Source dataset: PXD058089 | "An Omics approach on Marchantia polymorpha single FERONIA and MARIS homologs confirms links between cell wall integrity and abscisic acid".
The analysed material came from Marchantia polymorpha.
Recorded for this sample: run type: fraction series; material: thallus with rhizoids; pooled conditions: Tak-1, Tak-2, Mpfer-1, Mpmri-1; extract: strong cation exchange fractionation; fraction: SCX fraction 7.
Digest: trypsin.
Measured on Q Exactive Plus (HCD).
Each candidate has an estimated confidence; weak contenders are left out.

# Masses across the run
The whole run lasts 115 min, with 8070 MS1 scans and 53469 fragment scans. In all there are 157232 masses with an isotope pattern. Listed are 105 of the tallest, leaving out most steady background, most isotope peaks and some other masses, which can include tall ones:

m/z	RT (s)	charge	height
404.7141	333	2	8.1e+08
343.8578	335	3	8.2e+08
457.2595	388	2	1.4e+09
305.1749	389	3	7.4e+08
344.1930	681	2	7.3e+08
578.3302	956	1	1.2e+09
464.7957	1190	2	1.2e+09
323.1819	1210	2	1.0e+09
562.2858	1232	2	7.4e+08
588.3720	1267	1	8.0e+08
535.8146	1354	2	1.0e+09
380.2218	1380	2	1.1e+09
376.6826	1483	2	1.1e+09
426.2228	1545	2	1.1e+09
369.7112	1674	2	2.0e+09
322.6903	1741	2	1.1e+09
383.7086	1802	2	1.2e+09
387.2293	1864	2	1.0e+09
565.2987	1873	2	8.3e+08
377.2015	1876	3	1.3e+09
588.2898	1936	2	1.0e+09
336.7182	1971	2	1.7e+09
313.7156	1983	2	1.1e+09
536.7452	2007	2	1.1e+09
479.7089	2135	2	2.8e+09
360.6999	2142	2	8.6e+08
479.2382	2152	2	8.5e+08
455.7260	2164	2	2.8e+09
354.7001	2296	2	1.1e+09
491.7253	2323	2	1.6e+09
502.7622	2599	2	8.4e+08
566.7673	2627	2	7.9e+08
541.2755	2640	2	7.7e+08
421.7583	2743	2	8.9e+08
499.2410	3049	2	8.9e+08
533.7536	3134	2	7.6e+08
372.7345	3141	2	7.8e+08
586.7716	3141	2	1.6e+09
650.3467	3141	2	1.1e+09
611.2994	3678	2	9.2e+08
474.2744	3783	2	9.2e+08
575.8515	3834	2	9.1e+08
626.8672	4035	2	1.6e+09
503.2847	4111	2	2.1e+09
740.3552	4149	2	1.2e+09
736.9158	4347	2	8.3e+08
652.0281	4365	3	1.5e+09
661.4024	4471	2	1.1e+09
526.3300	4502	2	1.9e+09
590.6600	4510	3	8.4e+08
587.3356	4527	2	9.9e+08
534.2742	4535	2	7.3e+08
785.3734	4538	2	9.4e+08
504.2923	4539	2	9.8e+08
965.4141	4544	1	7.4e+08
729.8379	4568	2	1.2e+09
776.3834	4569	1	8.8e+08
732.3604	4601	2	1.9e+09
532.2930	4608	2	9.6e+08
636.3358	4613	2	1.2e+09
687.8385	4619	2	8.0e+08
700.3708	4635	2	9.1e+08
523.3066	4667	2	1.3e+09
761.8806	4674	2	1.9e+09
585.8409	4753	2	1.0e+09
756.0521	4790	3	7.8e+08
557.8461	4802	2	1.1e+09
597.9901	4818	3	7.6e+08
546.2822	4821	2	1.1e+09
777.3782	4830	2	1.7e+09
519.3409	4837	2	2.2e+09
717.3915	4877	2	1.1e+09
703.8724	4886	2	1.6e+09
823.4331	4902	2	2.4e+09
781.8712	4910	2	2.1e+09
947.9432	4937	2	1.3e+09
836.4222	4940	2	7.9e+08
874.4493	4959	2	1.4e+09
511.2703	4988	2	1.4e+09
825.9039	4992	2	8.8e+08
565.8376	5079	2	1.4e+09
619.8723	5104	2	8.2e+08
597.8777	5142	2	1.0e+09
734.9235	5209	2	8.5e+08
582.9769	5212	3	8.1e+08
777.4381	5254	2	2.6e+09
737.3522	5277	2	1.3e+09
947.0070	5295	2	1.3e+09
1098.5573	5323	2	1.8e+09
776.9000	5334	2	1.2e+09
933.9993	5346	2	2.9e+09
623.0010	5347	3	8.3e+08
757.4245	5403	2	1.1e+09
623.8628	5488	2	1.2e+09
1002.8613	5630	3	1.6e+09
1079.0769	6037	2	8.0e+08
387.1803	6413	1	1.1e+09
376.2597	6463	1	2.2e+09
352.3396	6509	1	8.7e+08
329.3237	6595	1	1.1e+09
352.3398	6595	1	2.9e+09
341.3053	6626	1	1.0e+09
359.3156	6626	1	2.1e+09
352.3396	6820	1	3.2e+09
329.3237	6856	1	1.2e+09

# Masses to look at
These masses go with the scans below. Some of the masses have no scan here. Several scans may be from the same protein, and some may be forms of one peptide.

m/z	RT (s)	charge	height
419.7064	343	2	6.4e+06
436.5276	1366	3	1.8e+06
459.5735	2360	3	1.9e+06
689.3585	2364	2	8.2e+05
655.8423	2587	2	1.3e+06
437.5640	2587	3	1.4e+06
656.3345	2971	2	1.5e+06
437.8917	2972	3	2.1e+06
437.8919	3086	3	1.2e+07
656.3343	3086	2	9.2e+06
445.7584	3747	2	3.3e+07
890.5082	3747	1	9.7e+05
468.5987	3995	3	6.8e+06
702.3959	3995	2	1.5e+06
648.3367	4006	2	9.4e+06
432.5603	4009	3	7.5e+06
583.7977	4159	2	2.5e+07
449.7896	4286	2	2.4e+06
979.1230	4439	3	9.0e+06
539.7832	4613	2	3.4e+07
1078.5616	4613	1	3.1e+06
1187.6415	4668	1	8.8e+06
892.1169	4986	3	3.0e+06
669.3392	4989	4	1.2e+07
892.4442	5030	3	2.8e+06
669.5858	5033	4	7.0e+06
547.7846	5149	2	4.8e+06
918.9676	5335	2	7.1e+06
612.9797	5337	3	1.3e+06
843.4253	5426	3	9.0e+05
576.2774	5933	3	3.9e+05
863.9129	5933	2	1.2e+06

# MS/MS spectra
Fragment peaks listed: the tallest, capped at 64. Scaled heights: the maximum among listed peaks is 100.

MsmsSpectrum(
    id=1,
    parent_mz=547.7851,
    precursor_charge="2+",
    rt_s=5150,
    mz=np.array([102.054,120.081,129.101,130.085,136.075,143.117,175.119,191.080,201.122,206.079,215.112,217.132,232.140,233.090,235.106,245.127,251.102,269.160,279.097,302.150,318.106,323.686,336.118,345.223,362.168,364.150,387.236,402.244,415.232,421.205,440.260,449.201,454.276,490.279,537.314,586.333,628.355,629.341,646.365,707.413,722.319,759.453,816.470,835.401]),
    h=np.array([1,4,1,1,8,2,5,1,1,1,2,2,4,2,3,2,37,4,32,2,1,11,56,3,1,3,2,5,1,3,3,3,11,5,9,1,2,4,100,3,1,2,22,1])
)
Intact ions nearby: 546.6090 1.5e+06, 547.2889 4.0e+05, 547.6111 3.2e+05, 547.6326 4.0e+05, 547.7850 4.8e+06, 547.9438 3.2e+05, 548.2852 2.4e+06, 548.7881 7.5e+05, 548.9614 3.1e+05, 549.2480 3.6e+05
Likeliest peptide: DYGLPFGIGR
Posterior probability: 99%
Competing matches: none close
Source protein: Nucleobase-ascorbate transporter 12 (AXG93_1433s1060, A0A176W8P5)
Ion assignments:
| m/z | ion |
|---|---|
| 646.37 | y(6) |
| 336.12 | b(3) |
| 251.10 | a(2) |
| 279.10 | b(2) |
| 816.47 | y(8) |
| 323.69 | y(6)++ |
| 136.08 | imm(Y) |
| 402.24 | y(4) |
| 175.12 | y(1) |
| 232.14 | y(2) |
| 629.34 | y(6)-NH3 |
| 120.08 | imm(F) |
| 421.21 | a(4) |
| 345.22 | y(3) |
| 449.20 | b(4) |
| 759.45 | y(7) |
| 302.15 | int(PFG) |
| 217.13 | int(PF-CO) |
| 245.13 | int(PF) |
| 215.11 | y(2)-NH3 |
| 318.11 | b(3)-H2O |
| 415.23 | int(GLPF) |

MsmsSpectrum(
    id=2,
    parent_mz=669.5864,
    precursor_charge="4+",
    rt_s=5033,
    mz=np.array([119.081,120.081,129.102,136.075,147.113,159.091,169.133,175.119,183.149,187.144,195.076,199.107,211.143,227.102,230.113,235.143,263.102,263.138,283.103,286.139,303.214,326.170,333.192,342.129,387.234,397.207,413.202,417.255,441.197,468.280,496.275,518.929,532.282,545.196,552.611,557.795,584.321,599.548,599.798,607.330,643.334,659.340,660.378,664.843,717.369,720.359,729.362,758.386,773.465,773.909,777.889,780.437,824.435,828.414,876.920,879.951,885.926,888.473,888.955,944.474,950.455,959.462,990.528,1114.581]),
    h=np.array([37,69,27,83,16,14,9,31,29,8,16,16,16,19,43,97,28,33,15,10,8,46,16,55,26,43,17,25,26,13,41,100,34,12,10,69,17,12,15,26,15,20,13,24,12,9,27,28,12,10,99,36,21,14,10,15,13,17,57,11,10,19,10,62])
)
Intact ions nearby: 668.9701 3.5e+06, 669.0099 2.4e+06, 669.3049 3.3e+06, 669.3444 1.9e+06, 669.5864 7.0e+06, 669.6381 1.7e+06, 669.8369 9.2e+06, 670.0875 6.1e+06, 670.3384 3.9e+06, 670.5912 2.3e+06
Likeliest peptide: VYPLDAVFDTPEDVPEDIKN[+0.9840]NKR
Posterior probability: 90%
Competing matches: VYPLDAVFDTPEDVPEDIKNN[+0.9840]KR (prob. 10%)
Same sequence; the site is what is uncertain.
Source protein: enoyl-[acyl-carrier-protein] reductase (NADH) (AXG93_1630s1050, A0A176VQK6)
Ion assignments (best match):
| m/z | ion |
|---|---|
| 518.93 | y(13)+++ |
| 777.89 | y(13)++ |
| 235.14 | a(2) |
| 136.08 | imm(Y) |
| 120.08 | imm(F) |
| 557.80 | y(9)++ |
| 1114.58 | y(9) |
| 342.13 | int(PED) |
| 326.17 | int(PLD) |
| 397.21 | int(PLDA) |
| 496.28 | int(PLDAV) |
| 532.28 | y(4) |
| 263.14 | b(2) |
| 175.12 | y(1) |
| 183.15 | int(PL-CO) |
| 263.10 | int(FD) |
| 729.36 | y(12)++ |
| 441.20 | int(PEDV) |
| 387.23 | y(6)++ |
| 607.33 | y(10)++ |
| 417.26 | y(3) |
| 664.84 | y(11)++ |
| 659.34 | b(6) |
| 959.46 | y(16)++ |
| 227.10 | int(PE) |
| 199.11 | int(TP) |
| 211.14 | int(PL) |
| 828.41 | y(14)++ |
| 660.38 | y(5) |
| 885.93 | y(15)++ |
| 773.47 | y(6) |
| 552.61 | y(14)+++ |
| 950.46 | y(16)-H2O++ |
| 286.14 | int(DAV) |
| 876.92 | y(15)-H2O++ |
| 720.36 | y(12)-H2O++ |
| 303.21 | y(2) |

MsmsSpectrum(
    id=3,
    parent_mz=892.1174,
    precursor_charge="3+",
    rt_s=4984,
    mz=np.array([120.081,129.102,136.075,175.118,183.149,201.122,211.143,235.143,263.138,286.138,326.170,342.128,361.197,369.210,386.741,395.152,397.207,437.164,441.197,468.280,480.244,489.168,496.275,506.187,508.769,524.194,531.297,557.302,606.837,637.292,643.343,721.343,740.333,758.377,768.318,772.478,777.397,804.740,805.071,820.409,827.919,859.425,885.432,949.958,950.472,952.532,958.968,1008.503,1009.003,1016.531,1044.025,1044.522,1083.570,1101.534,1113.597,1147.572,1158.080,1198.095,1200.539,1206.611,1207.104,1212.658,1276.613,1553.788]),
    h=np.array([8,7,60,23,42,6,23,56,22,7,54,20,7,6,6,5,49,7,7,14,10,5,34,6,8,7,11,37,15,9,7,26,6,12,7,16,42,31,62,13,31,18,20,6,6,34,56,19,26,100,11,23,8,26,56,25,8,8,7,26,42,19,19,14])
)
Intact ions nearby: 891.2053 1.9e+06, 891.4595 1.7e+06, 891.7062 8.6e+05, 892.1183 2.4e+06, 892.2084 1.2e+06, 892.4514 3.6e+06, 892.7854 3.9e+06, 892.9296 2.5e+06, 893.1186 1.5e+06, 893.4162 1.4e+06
Against scan 2, this peptide measures about 0.99 Da lighter. Shared peaks include that scan's b(2) and y(1). Moved by the same mass, divided by the ion's charge: that scan's y(4) to 531.30, y(6) to 772.48, y(6)++ to 386.74, y(9) to 1113.60, y(9)++ to 557.30.
Likeliest peptide: VYPLDAVFDTPEDVPEDIKNNKR
Posterior probability: 99%
Competing matches: none close
Source protein: enoyl-[acyl-carrier-protein] reductase (NADH) (AXG93_1630s1050, A0A176VQK6)
Ion assignments:
| m/z | ion |
|---|---|
| 805.07 | y(21)+++ isotope |
| 136.08 | imm(Y) |
| 1113.60 | y(9) |
| 235.14 | a(2) |
| 958.97 | y(16)++ |
| 326.17 | int(PLD) |
| 397.21 | int(PLDA) |
| 777.40 | y(13)++ |
| 183.15 | int(PL-CO) |
| 1207.10 | y(21)++ isotope |
| 557.30 | y(9)++ |
| 496.28 | int(PLDAV) |
| 827.92 | y(14)++ |
| 804.74 | y(21)+++ |
| 1101.53 | y(19)++ |
| 1009.00 | y(17)++ isotope |
| 1206.61 | y(21)++ |
| 1044.52 | y(18)++ isotope |
| 211.14 | int(PL) |
| 175.12 | y(1) |
| 263.14 | b(2) |
| 342.13 | int(PED) |
| 885.43 | y(15)++ |
| 1212.66 | y(10) |
| 1008.50 | y(17)++ |
| 772.48 | y(6) |
| 606.84 | y(10)++ |
| 1553.79 | y(13) |
| 1044.03 | y(18)++ |
| 531.30 | y(4) |
| 120.08 | imm(F) |
| 1158.08 | y(20)++ |
| 1198.10 | y(21)-NH3++ |
| 643.34 | int(PLDAVF) |
| 441.20 | int(PEDV) |
| 286.14 | int(DAV) |
| 949.96 | y(16)-H2O++ |
| 386.74 | y(6)++ |

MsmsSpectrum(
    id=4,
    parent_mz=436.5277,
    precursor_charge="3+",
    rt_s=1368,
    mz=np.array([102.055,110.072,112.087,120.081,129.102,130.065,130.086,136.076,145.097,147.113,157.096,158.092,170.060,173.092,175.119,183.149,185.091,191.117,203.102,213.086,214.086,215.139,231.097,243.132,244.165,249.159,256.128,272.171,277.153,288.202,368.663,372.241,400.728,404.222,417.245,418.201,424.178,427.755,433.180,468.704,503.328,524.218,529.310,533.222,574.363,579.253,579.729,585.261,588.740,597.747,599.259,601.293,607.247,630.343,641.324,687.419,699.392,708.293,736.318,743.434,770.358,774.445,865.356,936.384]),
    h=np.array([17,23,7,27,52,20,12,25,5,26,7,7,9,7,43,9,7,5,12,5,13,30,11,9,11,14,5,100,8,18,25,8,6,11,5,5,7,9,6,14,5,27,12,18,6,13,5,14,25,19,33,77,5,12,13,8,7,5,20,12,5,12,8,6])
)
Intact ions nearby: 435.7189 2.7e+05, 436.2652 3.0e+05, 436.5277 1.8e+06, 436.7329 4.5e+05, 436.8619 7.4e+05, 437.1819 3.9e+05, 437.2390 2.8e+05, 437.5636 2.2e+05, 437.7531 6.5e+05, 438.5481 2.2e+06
Likeliest peptide: LEEAEHYC[+57.0215]TR
Posterior probability: 99%
Competing matches: none close
Source protein: Cdc23 domain-containing protein (AXG93_1433s1070, A0A176W8Z3)
Ion assignments:
| m/z | ion |
|---|---|
| 175.12 | y(1) |
| 599.26 | y(4) |
| 215.14 | a(2) |
| 524.22 | y(8)-H2O++ |
| 136.08 | imm(Y) |
| 368.66 | y(5)++ |
| 588.74 | y(9)-H2O++ |
| 110.07 | imm(H) |
| 736.32 | y(5) |
| 597.75 | y(9)++ |
| 533.22 | y(8)++ |
| 102.06 | imm(E) |
| 468.70 | y(7)++ |
| 243.13 | b(2) |
| 865.36 | y(6) |
| 112.09 | imm(R-NH3) |
| 158.09 | y(1)-NH3 |
| 424.18 | y(6)-H2O++ |
| 433.18 | y(6)++ |
| 936.38 | y(7) |

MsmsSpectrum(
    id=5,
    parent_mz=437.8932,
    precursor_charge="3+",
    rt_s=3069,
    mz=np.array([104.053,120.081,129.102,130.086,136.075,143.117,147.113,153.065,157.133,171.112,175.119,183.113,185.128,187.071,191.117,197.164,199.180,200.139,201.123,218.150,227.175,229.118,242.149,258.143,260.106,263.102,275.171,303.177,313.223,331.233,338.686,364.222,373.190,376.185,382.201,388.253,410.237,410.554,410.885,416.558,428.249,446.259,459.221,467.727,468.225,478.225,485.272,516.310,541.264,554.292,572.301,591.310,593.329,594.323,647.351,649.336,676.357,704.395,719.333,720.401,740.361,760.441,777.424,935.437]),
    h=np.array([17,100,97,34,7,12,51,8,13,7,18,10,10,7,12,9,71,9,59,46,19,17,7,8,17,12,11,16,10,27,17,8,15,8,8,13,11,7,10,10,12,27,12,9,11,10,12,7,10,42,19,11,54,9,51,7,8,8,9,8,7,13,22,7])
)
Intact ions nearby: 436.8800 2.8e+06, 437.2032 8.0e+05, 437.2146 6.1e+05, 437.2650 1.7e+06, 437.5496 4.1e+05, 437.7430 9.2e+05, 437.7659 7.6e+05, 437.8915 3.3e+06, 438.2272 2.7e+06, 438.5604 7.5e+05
Likeliest peptide: KLAN[+0.9840]GSM[+15.9949]FDIAK
Posterior probability: 98%
Competing matches: none close
Source protein: enoyl-[acyl-carrier-protein] reductase (NADH) (AXG93_1630s1050, A0A176VQK6)
Ion assignments:
| m/z | ion |
|---|---|
| 120.08 | imm(F) |
| 129.10 | y(1)-H2O |
| 201.12 | y(2)-NH3 |
| 593.33 | y(5) |
| 147.11 | y(1) |
| 218.15 | y(2) |
| 554.29 | b(6)-H2O |
| 130.09 | y(1)-NH3 |
| 331.23 | y(3) |
| 446.26 | y(4) |
| 572.30 | b(6) |
| 229.12 | int(DI) |
| 104.05 | imm(M) |
| 157.13 | int(LA-CO) |
| 428.25 | b(4) |
| 485.27 | b(5) |
| 263.10 | int(FD) |
| 410.24 | b(4)-H2O |
| 416.56 | precursor-CH4SO+++ |
| 185.13 | int(LA) |
| 313.22 | b(3) |
| 200.14 | y(2)-H2O |
| 719.33 | b(7) |
| 376.19 | int(FDI) |
| 740.36 | y(6) |
| 187.07 | int(AN[+0.9840]) |

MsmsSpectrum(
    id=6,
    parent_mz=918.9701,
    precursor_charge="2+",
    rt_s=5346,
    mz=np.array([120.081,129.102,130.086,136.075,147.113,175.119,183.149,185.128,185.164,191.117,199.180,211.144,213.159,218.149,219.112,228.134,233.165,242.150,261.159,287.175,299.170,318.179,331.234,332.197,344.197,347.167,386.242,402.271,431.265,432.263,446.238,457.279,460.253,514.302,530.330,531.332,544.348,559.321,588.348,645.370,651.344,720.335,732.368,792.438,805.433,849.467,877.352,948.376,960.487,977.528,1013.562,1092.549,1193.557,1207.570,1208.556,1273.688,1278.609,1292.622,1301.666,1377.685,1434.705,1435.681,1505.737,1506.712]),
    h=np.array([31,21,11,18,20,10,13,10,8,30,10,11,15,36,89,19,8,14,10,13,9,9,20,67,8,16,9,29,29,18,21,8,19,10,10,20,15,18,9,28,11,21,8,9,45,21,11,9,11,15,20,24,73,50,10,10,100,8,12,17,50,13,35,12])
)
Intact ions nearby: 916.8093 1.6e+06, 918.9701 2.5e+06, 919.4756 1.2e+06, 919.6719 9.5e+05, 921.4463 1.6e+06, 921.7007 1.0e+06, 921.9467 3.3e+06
Likeliest peptide: AFIAGVADDQGFGWAIAK
Posterior probability: 99%
Competing matches: none close
Source protein: enoyl-[acyl-carrier-protein] reductase (NADH) (AXG93_1630s1050, A0A176VQK6)
Ion assignments:
| m/z | ion |
|---|---|
| 1278.61 | y(12) |
| 219.11 | b(2) |
| 332.20 | b(3) |
| 1434.71 | y(14) |
| 1207.57 | y(11) |
| 218.15 | y(2) |
| 1505.74 | y(15) |
| 120.08 | imm(F) |
| 191.12 | a(2) |
| 402.27 | y(4) |
| 645.37 | y(6) |
| 1092.55 | y(10) |
| 849.47 | y(8) |
| 129.10 | y(1)-H2O |
| 147.11 | y(1) |
| 331.23 | y(3) |
| 531.33 | a(6) |
| 228.13 | int(AGV) |
| 460.25 | b(5) |
| 432.26 | a(5) |
| 559.32 | b(6) |
| 1377.69 | y(13) |
| 977.53 | y(9) |
| 242.15 | int(IAG) |
| 1435.68 | b(14) |
| 1506.71 | b(15) |
| 130.09 | y(1)-NH3 |
| 960.49 | y(9)-NH3 |
| 185.13 | int(IA) |
| 261.16 | int(FI) |
| 588.35 | y(5) |
| 299.17 | int(AGVA) |
| 792.44 | y(7) |
| 233.17 | int(FI-CO) |
Looks chimeric with: IVLFAVPGAFTPTC[+57.0215]SQK/2 at m/z 918.49, with b(2) 213.16, b(5) 544.35, y(6) 720.34, y(11) 1193.56, y(12) 1292.62

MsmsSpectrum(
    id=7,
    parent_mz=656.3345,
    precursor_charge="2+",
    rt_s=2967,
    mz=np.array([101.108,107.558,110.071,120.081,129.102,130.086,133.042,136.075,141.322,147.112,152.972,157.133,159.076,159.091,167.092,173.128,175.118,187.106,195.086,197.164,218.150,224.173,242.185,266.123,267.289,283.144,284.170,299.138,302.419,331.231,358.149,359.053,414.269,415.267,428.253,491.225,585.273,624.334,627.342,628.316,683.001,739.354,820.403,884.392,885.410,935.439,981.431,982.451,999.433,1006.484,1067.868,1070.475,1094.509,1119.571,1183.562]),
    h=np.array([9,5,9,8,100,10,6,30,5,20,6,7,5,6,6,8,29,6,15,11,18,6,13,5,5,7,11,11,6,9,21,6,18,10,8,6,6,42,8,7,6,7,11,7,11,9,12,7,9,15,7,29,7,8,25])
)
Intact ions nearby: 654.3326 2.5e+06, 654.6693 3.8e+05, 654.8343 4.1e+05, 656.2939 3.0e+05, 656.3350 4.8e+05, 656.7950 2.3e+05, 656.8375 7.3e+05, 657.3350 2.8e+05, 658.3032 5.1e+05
Same neutral mass as scan 5, at another charge, but 2 min earlier. The peaks in common include scan 5's b(4), y(1), y(2) and y(3).
Likeliest peptide: KLAN[+0.9840]GSM[+15.9949]FDIAK
Posterior probability: 90%
Competing matches: none close
Source protein: enoyl-[acyl-carrier-protein] reductase (NADH) (AXG93_1630s1050, A0A176VQK6)
Ion assignments:
| m/z | ion |
|---|---|
| 129.10 | y(1)-H2O |
| 624.33 | precursor-CH4SO++ |
| 1070.48 | y(10) |
| 1183.56 | y(11) |
| 147.11 | y(1) |
| 218.15 | y(2) |
| 1006.48 | y(10)-CH4SO |
| 242.19 | b(2) |
| 981.43 | b(9) |
| 130.09 | y(1)-NH3 |
| 101.11 | a(1) |
| 999.43 | y(9) |
| 935.44 | y(9)-CH4SO |
| 331.23 | y(3) |
| 120.08 | imm(F) |
| 1119.57 | y(11)-CH4SO |
| 428.25 | b(4) |
| 1094.51 | b(10) |
| 224.17 | b(2)-H2O |
| 491.23 | b(9)++ |

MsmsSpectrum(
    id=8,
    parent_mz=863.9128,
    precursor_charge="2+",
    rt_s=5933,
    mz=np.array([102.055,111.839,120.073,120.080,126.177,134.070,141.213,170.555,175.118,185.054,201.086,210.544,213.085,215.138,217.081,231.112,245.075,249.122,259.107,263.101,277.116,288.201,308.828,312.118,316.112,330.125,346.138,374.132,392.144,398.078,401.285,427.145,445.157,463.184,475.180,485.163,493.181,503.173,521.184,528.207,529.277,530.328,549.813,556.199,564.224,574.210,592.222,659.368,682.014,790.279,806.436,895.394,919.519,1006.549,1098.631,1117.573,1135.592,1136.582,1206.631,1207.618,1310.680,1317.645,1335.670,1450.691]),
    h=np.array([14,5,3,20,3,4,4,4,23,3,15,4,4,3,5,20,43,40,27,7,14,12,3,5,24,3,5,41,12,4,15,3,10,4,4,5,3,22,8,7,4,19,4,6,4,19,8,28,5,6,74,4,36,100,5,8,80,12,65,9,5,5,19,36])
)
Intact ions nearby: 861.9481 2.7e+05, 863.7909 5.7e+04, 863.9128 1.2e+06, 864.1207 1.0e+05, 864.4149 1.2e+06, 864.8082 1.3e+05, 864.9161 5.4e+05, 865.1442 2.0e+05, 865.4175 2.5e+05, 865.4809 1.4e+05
Likeliest peptide: EFDEAESLFEELLR
Posterior probability: 99%
Competing matches: none close
Source protein: Cdc23 domain-containing protein (AXG93_1433s1070, A0A176W8Z3)
Ion assignments:
| m/z | ion |
|---|---|
| 1006.55 | y(8) |
| 1135.59 | y(9) |
| 806.44 | y(6) |
| 1206.63 | y(10) |
| 245.08 | int(DE) |
| 374.13 | b(3)-H2O |
| 249.12 | a(2) |
| 919.52 | y(7) |
| 1450.69 | y(12) |
| 659.37 | y(5) |
| 259.11 | b(2)-H2O |
| 316.11 | int(DEA) |
| 175.12 | y(1) |
| 503.17 | b(4)-H2O |
| 120.08 | imm(F) |
| 1335.67 | y(11) |
| 574.21 | b(5)-H2O |
| 530.33 | y(4) |
| 401.29 | y(3) |
| 201.09 | int(EA) |
| 277.12 | b(2) |
| 102.06 | a(1) |
| 288.20 | y(2) |
| 392.14 | b(3) |
| 445.16 | int(DEAE) |
| 1117.57 | y(9)-H2O |
| 521.18 | b(4) |
| 592.22 | b(5) |
| 263.10 | int(FD) |
| 790.28 | b(7)-H2O |
| 217.08 | int(ES) |
| 312.12 | int(EAE-H2O) |
| 564.22 | a(5) |
| 330.13 | int(EAE) |

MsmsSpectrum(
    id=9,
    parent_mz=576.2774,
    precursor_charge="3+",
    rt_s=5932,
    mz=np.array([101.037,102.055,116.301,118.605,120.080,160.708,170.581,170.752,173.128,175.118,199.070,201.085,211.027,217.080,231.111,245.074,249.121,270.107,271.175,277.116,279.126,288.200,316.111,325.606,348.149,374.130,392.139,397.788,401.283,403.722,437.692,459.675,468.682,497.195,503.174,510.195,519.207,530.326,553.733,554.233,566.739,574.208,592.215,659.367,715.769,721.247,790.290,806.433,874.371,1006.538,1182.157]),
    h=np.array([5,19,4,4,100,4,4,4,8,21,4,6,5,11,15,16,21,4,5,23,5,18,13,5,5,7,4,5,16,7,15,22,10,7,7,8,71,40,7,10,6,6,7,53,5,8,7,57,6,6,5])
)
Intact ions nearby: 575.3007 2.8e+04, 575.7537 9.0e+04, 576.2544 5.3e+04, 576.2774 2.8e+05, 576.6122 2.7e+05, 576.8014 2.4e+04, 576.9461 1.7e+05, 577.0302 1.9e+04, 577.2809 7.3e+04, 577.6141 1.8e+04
Same neutral mass as scan 8, in a different charge state and at about the same time. Recurring here: scan 8's b(5), y(1), y(2), y(3), y(4), y(5), y(6) and y(8).
Likeliest peptide: EFDEAESLFEELLR
Posterior probability: 99%
Competing matches: none close
Source protein: Cdc23 domain-containing protein (AXG93_1433s1070, A0A176W8Z3)
Ion assignments:
| m/z | ion |
|---|---|
| 120.08 | imm(F) |
| 806.43 | y(6) |
| 659.37 | y(5) |
| 530.33 | y(4) |
| 277.12 | b(2) |
| 249.12 | a(2) |
| 175.12 | y(1) |
| 102.06 | a(1) |
| 288.20 | y(2) |
| 401.28 | y(3) |
| 245.07 | int(DE) |
| 316.11 | int(DEA) |
| 217.08 | int(ES) |
| 790.29 | b(7)-H2O |
| 503.17 | b(4)-H2O |
| 403.72 | y(6)++ |
| 374.13 | b(3)-H2O |
| 592.22 | b(5) |
| 201.09 | int(EA) |
| 574.21 | b(5)-H2O |
| 1006.54 | y(8) |
| 271.18 | y(2)-NH3 |
| 199.07 | int(ES-H2O) |
| 392.14 | b(3) |

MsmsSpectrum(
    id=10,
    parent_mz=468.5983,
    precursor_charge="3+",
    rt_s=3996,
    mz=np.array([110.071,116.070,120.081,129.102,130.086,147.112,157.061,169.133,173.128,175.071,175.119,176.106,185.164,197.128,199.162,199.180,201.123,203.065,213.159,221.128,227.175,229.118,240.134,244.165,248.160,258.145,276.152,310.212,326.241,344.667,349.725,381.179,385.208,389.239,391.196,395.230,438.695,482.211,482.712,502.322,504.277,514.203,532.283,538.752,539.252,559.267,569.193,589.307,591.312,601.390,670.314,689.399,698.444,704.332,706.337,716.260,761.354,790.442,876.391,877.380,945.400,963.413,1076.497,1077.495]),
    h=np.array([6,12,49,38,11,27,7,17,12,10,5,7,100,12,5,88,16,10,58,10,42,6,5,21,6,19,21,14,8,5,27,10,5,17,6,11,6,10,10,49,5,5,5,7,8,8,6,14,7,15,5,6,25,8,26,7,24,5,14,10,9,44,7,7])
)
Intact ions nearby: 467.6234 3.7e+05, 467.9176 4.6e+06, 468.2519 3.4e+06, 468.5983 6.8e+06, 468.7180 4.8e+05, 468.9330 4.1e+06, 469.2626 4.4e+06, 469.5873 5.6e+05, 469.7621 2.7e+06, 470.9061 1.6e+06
Likeliest peptide: FKDLSDPVLIEK
Posterior probability: 99%
Competing matches: none close
Source protein: Complex 1 LYR protein domain-containing protein (AXG93_2834s1070, A0A176WI85)
Ion assignments:
| m/z | ion |
|---|---|
| 502.32 | y(4) |
| 120.08 | imm(F) |
| 129.10 | y(1)-H2O |
| 349.73 | y(6)++ |
| 147.11 | y(1) |
| 706.34 | b(6) |
| 698.44 | y(6) |
| 276.15 | y(2) |
| 258.15 | y(2)-H2O |
| 389.24 | y(3) |
| 601.39 | y(5) |
| 310.21 | int(PVL) |
| 130.09 | y(1)-NH3 |
| 326.24 | int(VLI) |
| 591.31 | b(5) |
| 391.20 | b(3) |
| 504.28 | b(4) |
| 344.67 | b(6)-H2O++ |

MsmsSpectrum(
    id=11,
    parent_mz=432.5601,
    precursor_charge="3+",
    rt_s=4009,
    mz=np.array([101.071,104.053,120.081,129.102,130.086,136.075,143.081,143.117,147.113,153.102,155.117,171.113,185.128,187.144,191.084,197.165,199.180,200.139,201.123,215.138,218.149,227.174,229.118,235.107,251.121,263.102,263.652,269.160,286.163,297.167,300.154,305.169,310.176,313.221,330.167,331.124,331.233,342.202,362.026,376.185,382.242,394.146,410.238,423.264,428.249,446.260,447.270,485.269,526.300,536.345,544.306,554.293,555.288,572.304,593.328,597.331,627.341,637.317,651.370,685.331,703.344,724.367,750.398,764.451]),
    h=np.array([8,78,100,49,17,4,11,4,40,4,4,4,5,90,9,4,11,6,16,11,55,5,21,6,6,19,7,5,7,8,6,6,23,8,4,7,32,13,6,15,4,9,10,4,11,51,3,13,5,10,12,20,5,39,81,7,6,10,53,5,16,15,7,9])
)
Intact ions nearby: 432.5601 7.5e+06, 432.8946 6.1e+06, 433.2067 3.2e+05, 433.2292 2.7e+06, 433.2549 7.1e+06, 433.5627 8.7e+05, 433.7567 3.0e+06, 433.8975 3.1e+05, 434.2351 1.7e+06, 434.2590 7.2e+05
Compared with scan 7, the neutral mass is about 16.00 Da lighter. Shared peaks include scan 7's b(4), y(1), y(2) and y(3).
Likeliest peptide: KLAN[+0.9840]GSMFDIAK
Posterior probability: 98%
Competing matches: none close
Source protein: enoyl-[acyl-carrier-protein] reductase (NADH) (AXG93_1630s1050, A0A176VQK6)
Ion assignments:
| m/z | ion |
|---|---|
| 120.08 | imm(F) |
| 593.33 | y(5) |
| 104.05 | imm(M) |
| 218.15 | y(2) |
| 446.26 | y(4) |
| 129.10 | y(1)-H2O |
| 147.11 | y(1) |
| 572.30 | b(6) |
| 331.23 | y(3) |
| 229.12 | int(DI) |
| 554.29 | b(6)-H2O |
| 263.10 | int(FD) |
| 130.09 | y(1)-NH3 |
| 201.12 | y(2)-NH3 |
| 703.34 | b(7) |
| 724.37 | y(6) |
| 376.19 | int(FDI) |
| 485.27 | b(5) |
| 544.31 | a(6) |
| 428.25 | b(4) |
| 410.24 | b(4)-H2O |
| 313.22 | b(3) |
| 297.17 | y(5)++ |
| 331.12 | int(AN[+0.9840]GS) |
| 235.11 | int(FD-CO) |
| 200.14 | y(2)-H2O |
| 300.15 | int(LAN[+0.9840]) |
| 685.33 | b(7)-H2O |
| 185.13 | int(LA) |

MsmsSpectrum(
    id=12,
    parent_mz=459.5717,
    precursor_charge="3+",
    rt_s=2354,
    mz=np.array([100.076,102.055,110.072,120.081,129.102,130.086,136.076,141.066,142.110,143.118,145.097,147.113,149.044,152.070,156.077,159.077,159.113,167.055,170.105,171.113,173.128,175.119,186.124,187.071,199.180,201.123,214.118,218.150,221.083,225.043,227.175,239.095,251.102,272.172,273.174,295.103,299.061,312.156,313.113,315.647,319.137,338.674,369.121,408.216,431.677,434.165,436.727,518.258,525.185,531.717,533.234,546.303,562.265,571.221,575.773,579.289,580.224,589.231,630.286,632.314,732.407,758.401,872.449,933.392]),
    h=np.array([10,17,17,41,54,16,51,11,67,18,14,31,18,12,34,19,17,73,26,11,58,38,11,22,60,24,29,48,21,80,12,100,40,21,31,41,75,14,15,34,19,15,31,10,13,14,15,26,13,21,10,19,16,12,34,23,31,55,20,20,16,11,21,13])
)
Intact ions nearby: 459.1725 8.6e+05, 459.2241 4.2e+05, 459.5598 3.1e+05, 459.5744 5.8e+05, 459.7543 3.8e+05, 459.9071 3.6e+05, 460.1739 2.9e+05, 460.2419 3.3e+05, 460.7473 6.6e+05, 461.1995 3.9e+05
Likeliest peptide: LLDYGGPAKEDAK
Posterior probability: 99%
Competing matches: none close
Source protein: Cdc23 domain-containing protein (AXG93_1433s1070, A0A176W8Z3)
Ion assignments:
| m/z | ion |
|---|---|
| 199.18 | a(2) |
| 129.10 | y(1)-H2O |
| 136.08 | imm(Y) |
| 218.15 | y(2) |
| 575.77 | y(11)++ |
| 147.11 | y(1) |
| 518.26 | y(10)++ |
| 201.12 | y(2)-NH3 |
| 872.45 | y(9) |
| 632.31 | y(12)++ |
| 102.06 | imm(E) |
| 130.09 | y(1)-NH3 |
| 436.73 | y(9)++ |
| 227.18 | b(2) |
| 758.40 | y(7) |
| 408.22 | y(8)++ |
Looks chimeric with: QLHEAPAPVDYH/3 at m/z 459.56, with y(1) 156.08, y(2) 319.14, y(3) 434.17, y(4) 533.23, b(5) 579.29, y(5) 630.29

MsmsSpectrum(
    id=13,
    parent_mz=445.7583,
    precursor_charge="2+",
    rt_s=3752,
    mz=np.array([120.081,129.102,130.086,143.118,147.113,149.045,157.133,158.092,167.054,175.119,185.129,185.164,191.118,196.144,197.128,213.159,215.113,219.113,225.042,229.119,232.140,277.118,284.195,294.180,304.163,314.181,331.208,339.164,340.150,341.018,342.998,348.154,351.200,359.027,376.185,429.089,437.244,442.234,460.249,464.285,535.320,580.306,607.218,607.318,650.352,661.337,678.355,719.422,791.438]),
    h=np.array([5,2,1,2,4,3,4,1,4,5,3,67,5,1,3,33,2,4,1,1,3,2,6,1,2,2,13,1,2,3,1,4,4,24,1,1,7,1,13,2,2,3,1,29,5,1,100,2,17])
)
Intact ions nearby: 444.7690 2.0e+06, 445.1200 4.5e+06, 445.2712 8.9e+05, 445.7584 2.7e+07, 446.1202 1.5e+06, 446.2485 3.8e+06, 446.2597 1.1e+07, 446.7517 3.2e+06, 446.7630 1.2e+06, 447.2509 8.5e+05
Likeliest peptide: VLAFEVGR
Posterior probability: 99%
Competing matches: none close
Source protein: enoyl-[acyl-carrier-protein] reductase (NADH) (AXG93_1630s1050, A0A176VQK6)
Ion assignments:
| m/z | ion |
|---|---|
| 678.36 | y(6) |
| 185.16 | a(2) |
| 213.16 | b(2) |
| 607.32 | y(5) |
| 791.44 | y(7) |
| 460.25 | y(4) |
| 331.21 | y(3) |
| 437.24 | precursor-NH3++ |
| 284.20 | b(3) |
| 191.12 | int(AF-CO) |
| 120.08 | imm(F) |
| 175.12 | y(1) |
| 348.15 | int(AFE) |
| 219.11 | int(AF) |
| 157.13 | int(LA-CO) |
| 232.14 | y(2) |
| 185.13 | int(LA) |
| 314.18 | y(3)-NH3 |
| 215.11 | y(2)-NH3 |
| 277.12 | int(FE) |
| 304.16 | y(5)++ |
| 229.12 | int(EV) |
| 158.09 | y(1)-NH3 |
| 376.19 | int(FEV) |
Looks chimeric with: QLDALGFK/2 at m/z 446.25, with y(1) 147.11, y(2) 294.18, y(3) 351.20, y(4) 464.29, y(5) 535.32, y(6) 650.35

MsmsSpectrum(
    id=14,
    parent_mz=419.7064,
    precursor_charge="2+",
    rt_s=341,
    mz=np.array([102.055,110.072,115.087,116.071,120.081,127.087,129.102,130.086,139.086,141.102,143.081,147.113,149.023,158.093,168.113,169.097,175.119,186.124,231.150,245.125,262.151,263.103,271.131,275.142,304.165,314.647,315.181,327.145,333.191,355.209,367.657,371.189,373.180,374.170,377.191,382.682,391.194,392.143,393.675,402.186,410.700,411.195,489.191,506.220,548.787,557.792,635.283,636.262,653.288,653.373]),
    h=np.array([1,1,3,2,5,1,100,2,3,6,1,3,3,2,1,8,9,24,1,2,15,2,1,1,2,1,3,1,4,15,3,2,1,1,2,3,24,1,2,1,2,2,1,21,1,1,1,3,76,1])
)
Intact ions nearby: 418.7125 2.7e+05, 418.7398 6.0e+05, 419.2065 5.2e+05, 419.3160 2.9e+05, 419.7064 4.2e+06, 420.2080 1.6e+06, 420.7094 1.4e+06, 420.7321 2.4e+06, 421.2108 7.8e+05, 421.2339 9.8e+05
Likeliest peptide: GKFDESR
Posterior probability: 99%
Competing matches: none close
Source protein: enoyl-[acyl-carrier-protein] reductase (NADH) (AXG93_1630s1050, A0A176VQK6)
Ion assignments:
| m/z | ion |
|---|---|
| 653.29 | y(5) |
| 391.19 | y(3) |
| 186.12 | b(2) |
| 506.22 | y(4) |
| 262.15 | y(2) |
| 175.12 | y(1) |
| 169.10 | b(2)-NH3 |
| 120.08 | imm(F) |
| 333.19 | b(3) |
| 636.26 | y(5)-NH3 |
| 382.68 | y(6)-NH3++ |
| 315.18 | b(3)-H2O |
| 158.09 | y(1)-NH3 |
| 410.70 | precursor-H2O++ |
| 411.20 | precursor-NH3++ |
| 263.10 | int(FD) |
| 245.13 | y(2)-NH3 |
| 489.19 | y(4)-NH3 |
| 635.28 | y(5)-H2O |
| 392.14 | int(FDE) |
| 373.18 | y(3)-H2O |
| 374.17 | y(3)-NH3 |
| 168.11 | b(2)-H2O |
| 102.06 | imm(E) |
| 327.15 | y(5)++ |

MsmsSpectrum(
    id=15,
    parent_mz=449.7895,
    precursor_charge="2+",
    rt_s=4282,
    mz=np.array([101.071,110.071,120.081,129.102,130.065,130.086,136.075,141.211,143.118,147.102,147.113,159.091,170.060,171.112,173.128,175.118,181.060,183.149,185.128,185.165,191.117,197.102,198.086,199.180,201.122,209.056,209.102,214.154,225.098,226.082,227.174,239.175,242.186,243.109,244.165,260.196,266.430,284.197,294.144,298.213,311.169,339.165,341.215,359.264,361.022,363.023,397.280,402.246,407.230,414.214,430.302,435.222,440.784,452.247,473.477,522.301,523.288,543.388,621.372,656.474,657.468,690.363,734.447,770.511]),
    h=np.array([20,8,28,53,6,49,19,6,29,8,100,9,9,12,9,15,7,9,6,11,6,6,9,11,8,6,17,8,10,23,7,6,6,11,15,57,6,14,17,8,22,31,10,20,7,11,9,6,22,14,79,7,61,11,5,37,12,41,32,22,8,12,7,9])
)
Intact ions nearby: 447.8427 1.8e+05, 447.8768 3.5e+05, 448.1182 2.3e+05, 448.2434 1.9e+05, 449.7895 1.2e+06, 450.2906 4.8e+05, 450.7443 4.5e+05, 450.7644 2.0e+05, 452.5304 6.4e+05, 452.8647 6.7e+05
Likeliest peptide: QNLLAVIK
Posterior probability: 99%
Competing matches: none close
Source protein: UEV domain-containing protein (AXG93_1160s1020, A0A176VPH9)
Ion assignments:
| m/z | ion |
|---|---|
| 147.11 | y(1) |
| 430.30 | y(4) |
| 440.78 | precursor-H2O++ |
| 260.20 | y(2) |
| 129.10 | y(1)-H2O |
| 130.09 | y(1)-NH3 |
| 543.39 | y(5) |
| 522.30 | b(5)-H2O |
| 621.37 | b(6)-H2O |
| 339.17 | b(3)-NH3 |
| 143.12 | int(AV-CO) |
| 226.08 | b(2)-NH3 |
| 656.47 | y(6) |
| 101.07 | a(1) |
| 359.26 | y(3) |
| 284.20 | int(LAV) |
| 523.29 | b(5)-NH3 |
| 171.11 | int(AV) |
| 452.25 | b(4)-NH3 |
| 199.18 | int(LL-CO) |
| 243.11 | b(2) |
| 341.22 | int(NLL) |
| 225.10 | b(2)-H2O |
| 397.28 | int(LLAV) |
| 770.51 | y(7) |
| 298.21 | int(LLA) |
| 227.17 | int(LL) |
| 734.45 | b(7)-H2O |
| 185.13 | int(LA) |
| 242.19 | y(2)-H2O |

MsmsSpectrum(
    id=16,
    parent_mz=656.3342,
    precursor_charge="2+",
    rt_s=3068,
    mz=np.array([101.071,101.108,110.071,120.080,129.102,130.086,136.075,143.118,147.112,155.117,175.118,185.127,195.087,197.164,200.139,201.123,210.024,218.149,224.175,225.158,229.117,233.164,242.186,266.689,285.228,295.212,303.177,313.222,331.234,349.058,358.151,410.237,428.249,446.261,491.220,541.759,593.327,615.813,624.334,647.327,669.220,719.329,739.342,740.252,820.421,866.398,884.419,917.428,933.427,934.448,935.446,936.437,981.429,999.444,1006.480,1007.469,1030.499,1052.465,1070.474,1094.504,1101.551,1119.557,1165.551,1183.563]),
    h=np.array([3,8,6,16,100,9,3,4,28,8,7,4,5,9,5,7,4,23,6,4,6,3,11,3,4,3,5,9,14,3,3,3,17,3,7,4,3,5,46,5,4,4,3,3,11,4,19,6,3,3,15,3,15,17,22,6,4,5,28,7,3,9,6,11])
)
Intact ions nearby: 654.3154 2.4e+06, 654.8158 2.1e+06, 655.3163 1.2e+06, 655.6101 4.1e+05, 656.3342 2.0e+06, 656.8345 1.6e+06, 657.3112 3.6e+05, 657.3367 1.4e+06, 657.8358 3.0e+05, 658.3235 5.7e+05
Same precursor as scan 7, but 2 min later. The peaks in common include scan 7's b(9)++, b(10), y(1), y(2), y(3), y(9), y(10) and y(11).
Likeliest peptide: KLAN[+0.9840]GSM[+15.9949]FDIAK
Posterior probability: 99%
Competing matches: none close
Source protein: enoyl-[acyl-carrier-protein] reductase (NADH) (AXG93_1630s1050, A0A176VQK6)
Ion assignments:
| m/z | ion |
|---|---|
| 129.10 | y(1)-H2O |
| 624.33 | precursor-CH4SO++ |
| 147.11 | y(1) |
| 1070.47 | y(10) |
| 218.15 | y(2) |
| 1006.48 | y(10)-CH4SO |
| 884.42 | y(8) |
| 999.44 | y(9) |
| 428.25 | b(4) |
| 120.08 | imm(F) |
| 935.45 | y(9)-CH4SO |
| 981.43 | b(9) |
| 331.23 | y(3) |
| 820.42 | y(8)-CH4SO |
| 1183.56 | y(11) |
| 242.19 | b(2) |
| 1119.56 | y(11)-CH4SO |
| 130.09 | y(1)-NH3 |
| 313.22 | b(3) |
| 101.11 | a(1) |
| 201.12 | y(2)-NH3 |
| 491.22 | b(9)++ |
| 1094.50 | b(10) |
| 1165.55 | b(11) |
| 917.43 | b(9)-CH4SO |
| 224.18 | b(2)-H2O |
| 229.12 | int(DI) |
| 647.33 | precursor-H2O++ |
| 200.14 | y(2)-H2O |
| 1052.47 | y(10)-H2O |
| 285.23 | a(3) |
| 866.40 | b(8) |
| 719.33 | b(7) |
| 185.13 | int(LA) |
| 225.16 | b(2)-NH3 |
| 295.21 | b(3)-H2O |
| 593.33 | y(5) |
| 446.26 | y(4) |
| 1101.55 | b(11)-CH4SO |
| 410.24 | b(4)-H2O |

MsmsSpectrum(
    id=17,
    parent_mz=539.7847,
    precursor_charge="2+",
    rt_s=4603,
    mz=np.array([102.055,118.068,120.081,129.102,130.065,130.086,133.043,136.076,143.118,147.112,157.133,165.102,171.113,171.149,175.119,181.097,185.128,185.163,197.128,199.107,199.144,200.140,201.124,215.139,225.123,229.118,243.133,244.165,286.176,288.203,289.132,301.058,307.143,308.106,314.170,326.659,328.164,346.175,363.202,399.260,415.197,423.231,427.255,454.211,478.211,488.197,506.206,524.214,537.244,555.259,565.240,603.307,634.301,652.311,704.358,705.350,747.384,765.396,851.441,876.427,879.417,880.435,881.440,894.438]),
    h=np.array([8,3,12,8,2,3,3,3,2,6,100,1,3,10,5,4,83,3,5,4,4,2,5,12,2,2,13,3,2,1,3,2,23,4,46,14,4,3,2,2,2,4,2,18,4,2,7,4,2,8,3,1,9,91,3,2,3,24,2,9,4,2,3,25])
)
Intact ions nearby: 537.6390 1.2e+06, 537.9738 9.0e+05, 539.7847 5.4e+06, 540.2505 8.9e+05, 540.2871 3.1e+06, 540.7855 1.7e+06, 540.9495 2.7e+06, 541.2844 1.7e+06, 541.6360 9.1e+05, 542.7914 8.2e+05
Likeliest peptide: ALELPTFC[+57.0215]K
Posterior probability: 99%
Competing matches: none close
Source protein: Bifunctional inhibitor/plant lipid transfer protein/seed storage helical domain-containing protein (AXG93_2637s1090, A0A176VFA5)
Ion assignments:
| m/z | ion |
|---|---|
| 157.13 | a(2) |
| 652.31 | y(5) |
| 185.13 | b(2) |
| 314.17 | b(3) |
| 894.44 | y(7) |
| 765.40 | y(6) |
| 307.14 | y(2) |
| 454.21 | y(3) |
| 326.66 | y(5)++ |
| 243.13 | int(LE) |
| 215.14 | int(LE-CO) |
| 120.08 | imm(F) |
| 876.43 | y(7)-H2O |
| 634.30 | y(5)-H2O |
| 555.26 | y(4) |
| 102.06 | imm(E) |
| 129.10 | y(1)-H2O |
| 506.21 | int(PTFC[+57.0215]) |
| 147.11 | y(1) |
| 199.11 | int(PT) |
| 308.11 | int(FC[+57.0215]) |
| 328.16 | int(PTF-H2O) |
| 181.10 | int(PT-H2O) |
| 346.18 | int(PTF) |
| 747.38 | y(6)-H2O |
| 130.09 | y(1)-NH3 |
| 289.13 | y(2)-H2O |
| 133.04 | imm(C(cam)) |
| 171.11 | int(PT-CO) |
| 286.18 | a(3) |
| 537.24 | y(4)-H2O |
| 225.12 | int(LE-H2O) |
| 399.26 | a(4) |
| 427.26 | b(4) |

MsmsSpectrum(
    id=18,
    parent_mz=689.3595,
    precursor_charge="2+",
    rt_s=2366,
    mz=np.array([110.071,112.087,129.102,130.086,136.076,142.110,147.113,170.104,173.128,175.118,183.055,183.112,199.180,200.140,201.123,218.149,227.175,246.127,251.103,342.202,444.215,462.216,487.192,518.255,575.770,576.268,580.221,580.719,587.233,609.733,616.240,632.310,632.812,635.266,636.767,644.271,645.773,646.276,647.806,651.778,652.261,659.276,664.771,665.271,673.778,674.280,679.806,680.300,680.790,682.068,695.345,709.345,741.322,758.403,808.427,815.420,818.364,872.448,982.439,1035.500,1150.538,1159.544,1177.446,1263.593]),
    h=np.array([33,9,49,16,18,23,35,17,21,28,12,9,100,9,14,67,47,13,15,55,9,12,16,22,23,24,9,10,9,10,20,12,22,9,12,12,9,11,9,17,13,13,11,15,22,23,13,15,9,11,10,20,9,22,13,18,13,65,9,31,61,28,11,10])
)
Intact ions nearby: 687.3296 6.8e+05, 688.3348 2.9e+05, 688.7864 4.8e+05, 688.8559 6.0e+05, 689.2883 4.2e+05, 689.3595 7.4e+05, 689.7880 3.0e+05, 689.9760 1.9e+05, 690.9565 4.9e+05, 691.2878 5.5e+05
Likeliest peptide: LLDYGGPAKEDAK with an M+1 precursor
Posterior probability: 99%
Competing matches: none close
Source protein: Cdc23 domain-containing protein (AXG93_1433s1070, A0A176W8Z3)
Ion assignments:
| m/z | ion |
|---|---|
| 199.18 | a(2) |
| 218.15 | y(2) |
| 872.45 | y(9) |
| 1150.54 | y(11) |
| 342.20 | b(3) |
| 129.10 | y(1)-H2O |
| 227.18 | b(2) |
| 147.11 | y(1) |
| 1035.50 | y(10) |
| 1159.54 | b(11) |
| 576.27 | y(11)++ isotope |
| 575.77 | y(11)++ |
| 632.81 | y(12)++ isotope |
| 758.40 | y(7) |
| 518.26 | y(10)++ |
| 815.42 | y(8) |
| 136.08 | imm(Y) |
| 130.09 | y(1)-NH3 |
| 201.12 | y(2)-NH3 |
| 632.31 | y(12)++ |
| 462.22 | y(4) |
| 200.14 | y(2)-H2O |
| 444.22 | y(4)-H2O |

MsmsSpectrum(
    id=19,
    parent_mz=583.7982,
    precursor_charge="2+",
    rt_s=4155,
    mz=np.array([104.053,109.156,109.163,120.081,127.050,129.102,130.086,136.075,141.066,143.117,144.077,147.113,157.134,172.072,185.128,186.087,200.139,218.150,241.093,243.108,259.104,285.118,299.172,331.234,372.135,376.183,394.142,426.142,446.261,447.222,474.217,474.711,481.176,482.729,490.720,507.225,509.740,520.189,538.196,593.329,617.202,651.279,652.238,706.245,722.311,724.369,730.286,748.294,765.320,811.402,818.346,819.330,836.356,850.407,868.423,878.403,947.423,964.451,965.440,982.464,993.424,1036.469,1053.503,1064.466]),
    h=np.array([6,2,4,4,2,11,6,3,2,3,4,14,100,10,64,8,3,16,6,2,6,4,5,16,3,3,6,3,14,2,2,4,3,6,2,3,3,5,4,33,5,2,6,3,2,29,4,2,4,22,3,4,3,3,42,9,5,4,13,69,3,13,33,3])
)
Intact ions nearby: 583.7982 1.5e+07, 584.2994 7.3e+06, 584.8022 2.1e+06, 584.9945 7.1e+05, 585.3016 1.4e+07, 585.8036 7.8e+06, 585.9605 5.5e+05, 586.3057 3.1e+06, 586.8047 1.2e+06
Against scan 11, this peptide measures about 129.08 Da lighter. The peaks in common include scan 11's y(1), y(2), y(3), y(4), y(5) and y(6). Shifted by that mass: scan 11's b(4) to 299.17 (b(3) here).
Likeliest peptide: LANGSMFDIAK
Posterior probability: 99%
Competing matches: none close
Source protein: enoyl-[acyl-carrier-protein] reductase (NADH) (AXG93_1630s1050, A0A176VQK6)
Ion assignments:
| m/z | ion |
|---|---|
| 157.13 | a(2) |
| 982.46 | y(9) |
| 185.13 | b(2) |
| 868.42 | y(8) |
| 593.33 | y(5) |
| 1053.50 | y(10) |
| 724.37 | y(6) |
| 811.40 | y(7) |
| 218.15 | y(2) |
| 331.23 | y(3) |
| 446.26 | y(4) |
| 147.11 | y(1) |
| 965.44 | y(9)-NH3 |
| 1036.47 | y(10)-NH3 |
| 129.10 | y(1)-H2O |
| 172.07 | int(NG) |
| 186.09 | int(AN) |
| 482.73 | y(9)-H2O++ |
| 394.14 | int(MFD) |
| 130.09 | y(1)-NH3 |
| 259.10 | int(NGS) |
| 104.05 | imm(M) |
| 241.09 | int(NGS-H2O) |
| 299.17 | b(3) |
| 120.08 | imm(F) |
| 964.45 | y(9)-H2O |
| 144.08 | int(NG-CO) |
| 819.33 | b(8)-NH3 |
| 200.14 | y(2)-H2O |
| 818.35 | b(8)-H2O |
| 836.36 | b(8) |
| 481.18 | int(SMFD) |
| 376.18 | int(FDI) |
| 850.41 | y(8)-H2O |
| 507.23 | int(MFDI) |
| 447.22 | int(FDIA) |
| 243.11 | int(ANG) |

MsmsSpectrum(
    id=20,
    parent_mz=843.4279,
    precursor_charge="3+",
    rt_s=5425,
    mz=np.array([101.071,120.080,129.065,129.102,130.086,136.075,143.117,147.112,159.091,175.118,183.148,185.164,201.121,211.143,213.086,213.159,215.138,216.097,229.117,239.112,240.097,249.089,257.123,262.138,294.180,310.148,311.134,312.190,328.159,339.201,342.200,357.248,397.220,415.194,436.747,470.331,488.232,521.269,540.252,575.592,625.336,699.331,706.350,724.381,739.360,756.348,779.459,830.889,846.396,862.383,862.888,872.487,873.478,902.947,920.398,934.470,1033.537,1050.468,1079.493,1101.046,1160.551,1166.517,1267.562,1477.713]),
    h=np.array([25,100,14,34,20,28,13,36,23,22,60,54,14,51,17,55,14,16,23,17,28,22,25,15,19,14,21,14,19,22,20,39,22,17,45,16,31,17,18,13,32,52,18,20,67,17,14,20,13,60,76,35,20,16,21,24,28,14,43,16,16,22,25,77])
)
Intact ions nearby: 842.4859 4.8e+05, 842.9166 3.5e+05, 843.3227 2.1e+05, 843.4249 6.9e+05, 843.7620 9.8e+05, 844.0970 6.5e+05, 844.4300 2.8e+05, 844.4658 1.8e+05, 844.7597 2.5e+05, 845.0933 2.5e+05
Likeliest peptide: QQAPLWIDVPLTSPFEDKDSNK
Posterior probability: 99%
Competing matches: none close
Source protein: GRF-type domain-containing protein (Mp_4g23670, A0AAF6BD21)
Ion assignments:
| m/z | ion |
|---|---|
| 120.08 | imm(F) |
| 1477.71 | y(13) |
| 739.36 | y(13)++ |
| 183.15 | int(PL-CO) |
| 211.14 | int(PL) |
| 1079.49 | y(9) |
| 147.11 | y(1) |
| 129.10 | y(1)-H2O |
| 240.10 | b(2)-NH3 |
| 1033.54 | b(18)++ |
| 1267.56 | y(11) |
| 257.12 | b(2) |
| 101.07 | a(1) |
| 934.47 | b(8)-H2O |
| 159.09 | imm(W) |
| 229.12 | int(ID) |
| 1166.52 | y(10) |
| 397.22 | int(PLW) |
| 311.13 | b(3)-NH3 |
| 724.38 | b(6) |
| 130.09 | y(1)-NH3 |
| 294.18 | int(PLT-H2O) |
| 328.16 | b(3) |
| 706.35 | b(6)-H2O |
| 540.25 | y(9)++ |
| 239.11 | b(2)-H2O |
| 415.19 | int(WID) |
| 521.27 | b(5)-NH3 |
| 902.95 | y(16)++ |
| 1101.05 | y(19)++ |
| 215.14 | int(LT) |
| 201.12 | int(ID-CO) |
| 312.19 | int(PLT) |
| 310.15 | b(3)-H2O |
| 846.40 | y(15)++ |

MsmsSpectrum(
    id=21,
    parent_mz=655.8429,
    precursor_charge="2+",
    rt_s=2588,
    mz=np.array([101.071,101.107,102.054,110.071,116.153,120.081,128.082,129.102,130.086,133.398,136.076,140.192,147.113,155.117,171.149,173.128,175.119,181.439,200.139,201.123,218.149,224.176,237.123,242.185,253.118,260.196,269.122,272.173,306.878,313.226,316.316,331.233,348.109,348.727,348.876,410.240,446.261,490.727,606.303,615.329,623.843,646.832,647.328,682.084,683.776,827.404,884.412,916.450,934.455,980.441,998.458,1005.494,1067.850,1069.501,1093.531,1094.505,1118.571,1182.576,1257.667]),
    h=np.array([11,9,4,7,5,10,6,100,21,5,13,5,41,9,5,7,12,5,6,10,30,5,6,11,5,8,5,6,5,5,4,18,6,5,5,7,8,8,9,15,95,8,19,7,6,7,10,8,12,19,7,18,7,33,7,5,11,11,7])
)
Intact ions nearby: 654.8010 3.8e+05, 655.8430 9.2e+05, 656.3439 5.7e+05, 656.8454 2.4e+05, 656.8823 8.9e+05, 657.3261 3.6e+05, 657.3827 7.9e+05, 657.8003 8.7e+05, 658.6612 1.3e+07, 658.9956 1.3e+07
Against scan 16, the neutral mass is about 0.98 Da lighter. The peaks in common include scan 16's b(2), b(3), y(1), y(2), y(3), y(4) and y(8). Moved by the same mass, divided by the ion's charge: scan 16's b(9) to 980.44, b(9)++ to 490.73, b(10) to 1093.53, y(9) to 998.46, y(10) to 1069.50.
Likeliest peptide: KLANGSM[+15.9949]FDIAK
Posterior probability: 99%
Competing matches: none close
Source protein: enoyl-[acyl-carrier-protein] reductase (NADH) (AXG93_1630s1050, A0A176VQK6)
Ion assignments:
| m/z | ion |
|---|---|
| 129.10 | y(1)-H2O |
| 623.84 | precursor-CH4SO++ |
| 147.11 | y(1) |
| 1069.50 | y(10) |
| 218.15 | y(2) |
| 130.09 | y(1)-NH3 |
| 647.33 | precursor-NH3++ |
| 980.44 | b(9) |
| 331.23 | y(3) |
| 1005.49 | y(10)-CH4SO |
| 934.46 | y(9)-CH4SO |
| 1182.58 | y(11) |
| 242.19 | b(2) |
| 120.08 | imm(F) |
| 201.12 | y(2)-NH3 |
| 884.41 | y(8) |
| 101.11 | a(1) |
| 490.73 | b(9)++ |
| 916.45 | b(9)-CH4SO |
| 446.26 | y(4) |
| 646.83 | precursor-H2O++ |
| 827.40 | y(7) |
| 410.24 | b(4)-NH3 |
| 1093.53 | b(10) |
| 998.46 | y(9) |
| 200.14 | y(2)-H2O |
| 313.23 | b(3) |
| 224.18 | b(2)-H2O |

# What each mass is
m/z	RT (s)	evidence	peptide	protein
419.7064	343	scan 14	GKFDESR	enoyl-[acyl-carrier-protein] reductase (NADH) (A0A176VQK6)
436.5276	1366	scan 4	LEEAEHYC[+57.0215]TR	Cdc23 domain-containing protein (A0A176W8Z3)
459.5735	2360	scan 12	LLDYGGPAKEDAK	Cdc23 domain-containing protein (A0A176W8Z3)
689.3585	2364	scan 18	LLDYGGPAKEDAK with an M+1 precursor	Cdc23 domain-containing protein (A0A176W8Z3)
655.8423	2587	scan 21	KLANGSM[+15.9949]FDIAK	enoyl-[acyl-carrier-protein] reductase (NADH) (A0A176VQK6)
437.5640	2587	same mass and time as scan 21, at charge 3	KLANGSM[+15.9949]FDIAK	enoyl-[acyl-carrier-protein] reductase (NADH) (A0A176VQK6)
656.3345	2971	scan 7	KLAN[+0.9840]GSM[+15.9949]FDIAK	enoyl-[acyl-carrier-protein] reductase (NADH) (A0A176VQK6)
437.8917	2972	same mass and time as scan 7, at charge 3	KLAN[+0.9840]GSM[+15.9949]FDIAK	enoyl-[acyl-carrier-protein] reductase (NADH) (A0A176VQK6)
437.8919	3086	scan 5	KLAN[+0.9840]GSM[+15.9949]FDIAK	enoyl-[acyl-carrier-protein] reductase (NADH) (A0A176VQK6)
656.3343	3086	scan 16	KLAN[+0.9840]GSM[+15.9949]FDIAK	enoyl-[acyl-carrier-protein] reductase (NADH) (A0A176VQK6)
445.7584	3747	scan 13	VLAFEVGR	enoyl-[acyl-carrier-protein] reductase (NADH) (A0A176VQK6)
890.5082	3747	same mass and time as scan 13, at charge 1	VLAFEVGR	enoyl-[acyl-carrier-protein] reductase (NADH) (A0A176VQK6)
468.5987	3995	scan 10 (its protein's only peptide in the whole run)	FKDLSDPVLIEK	Complex 1 LYR protein domain-containing protein (A0A176WI85) (rests on one peptide)
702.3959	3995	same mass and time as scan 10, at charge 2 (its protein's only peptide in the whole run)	FKDLSDPVLIEK	Complex 1 LYR protein domain-containing protein (A0A176WI85) (rests on one peptide)
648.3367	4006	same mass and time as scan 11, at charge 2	KLAN[+0.9840]GSMFDIAK	enoyl-[acyl-carrier-protein] reductase (NADH) (A0A176VQK6)
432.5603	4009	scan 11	KLAN[+0.9840]GSMFDIAK	enoyl-[acyl-carrier-protein] reductase (NADH) (A0A176VQK6)
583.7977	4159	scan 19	LANGSMFDIAK	enoyl-[acyl-carrier-protein] reductase (NADH) (A0A176VQK6)
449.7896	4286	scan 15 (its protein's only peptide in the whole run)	QNLLAVIK	UEV domain-containing protein (A0A176VPH9) (rests on one peptide)
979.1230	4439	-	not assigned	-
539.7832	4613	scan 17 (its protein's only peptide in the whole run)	ALELPTFC[+57.0215]K	Bifunctional inhibitor/plant lipid transfer protein/seed storage helical domain-containing protein (A0A176VFA5) (rests on one peptide)
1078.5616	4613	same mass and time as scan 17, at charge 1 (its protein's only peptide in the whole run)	ALELPTFC[+57.0215]K	Bifunctional inhibitor/plant lipid transfer protein/seed storage helical domain-containing protein (A0A176VFA5) (rests on one peptide)
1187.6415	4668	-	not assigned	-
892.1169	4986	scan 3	VYPLDAVFDTPEDVPEDIKNNKR	enoyl-[acyl-carrier-protein] reductase (NADH) (A0A176VQK6)
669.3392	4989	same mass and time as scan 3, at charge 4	VYPLDAVFDTPEDVPEDIKNNKR	enoyl-[acyl-carrier-protein] reductase (NADH) (A0A176VQK6)
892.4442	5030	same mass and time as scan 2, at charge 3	VYPLDAVFDTPEDVPEDIKN[+0.9840]NKR (site uncertain)	enoyl-[acyl-carrier-protein] reductase (NADH) (A0A176VQK6)
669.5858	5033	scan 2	VYPLDAVFDTPEDVPEDIKN[+0.9840]NKR (site uncertain)	enoyl-[acyl-carrier-protein] reductase (NADH) (A0A176VQK6)
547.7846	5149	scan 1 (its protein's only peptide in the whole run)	DYGLPFGIGR	Nucleobase-ascorbate transporter 12 (A0A176W8P5) (rests on one peptide)
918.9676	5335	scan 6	AFIAGVADDQGFGWAIAK	enoyl-[acyl-carrier-protein] reductase (NADH) (A0A176VQK6)
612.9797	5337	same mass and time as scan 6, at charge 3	AFIAGVADDQGFGWAIAK	enoyl-[acyl-carrier-protein] reductase (NADH) (A0A176VQK6)
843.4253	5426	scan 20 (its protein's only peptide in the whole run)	QQAPLWIDVPLTSPFEDKDSNK	GRF-type domain-containing protein (A0AAF6BD21) (rests on one peptide)
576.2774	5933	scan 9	EFDEAESLFEELLR	Cdc23 domain-containing protein (A0A176W8Z3)
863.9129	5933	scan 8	EFDEAESLFEELLR	Cdc23 domain-containing protein (A0A176W8Z3)

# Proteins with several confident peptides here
- Scans 2, 3, 5, 6, 7, 11, 13, 14, 16, 19 and 21: 6 peptides of enoyl-[acyl-carrier-protein] reductase (NADH) (AXG93_1630s1050, A0A176VQK6). These scans cover residues 118-135, 163-204 and 312-319 of its 412 residues.
- Scans 4, 8, 9, 12 and 18: 3 peptides of Cdc23 domain-containing protein (AXG93_1433s1070, A0A176W8Z3). These scans cover residues 271-284 and 519-541 of its 568 residues.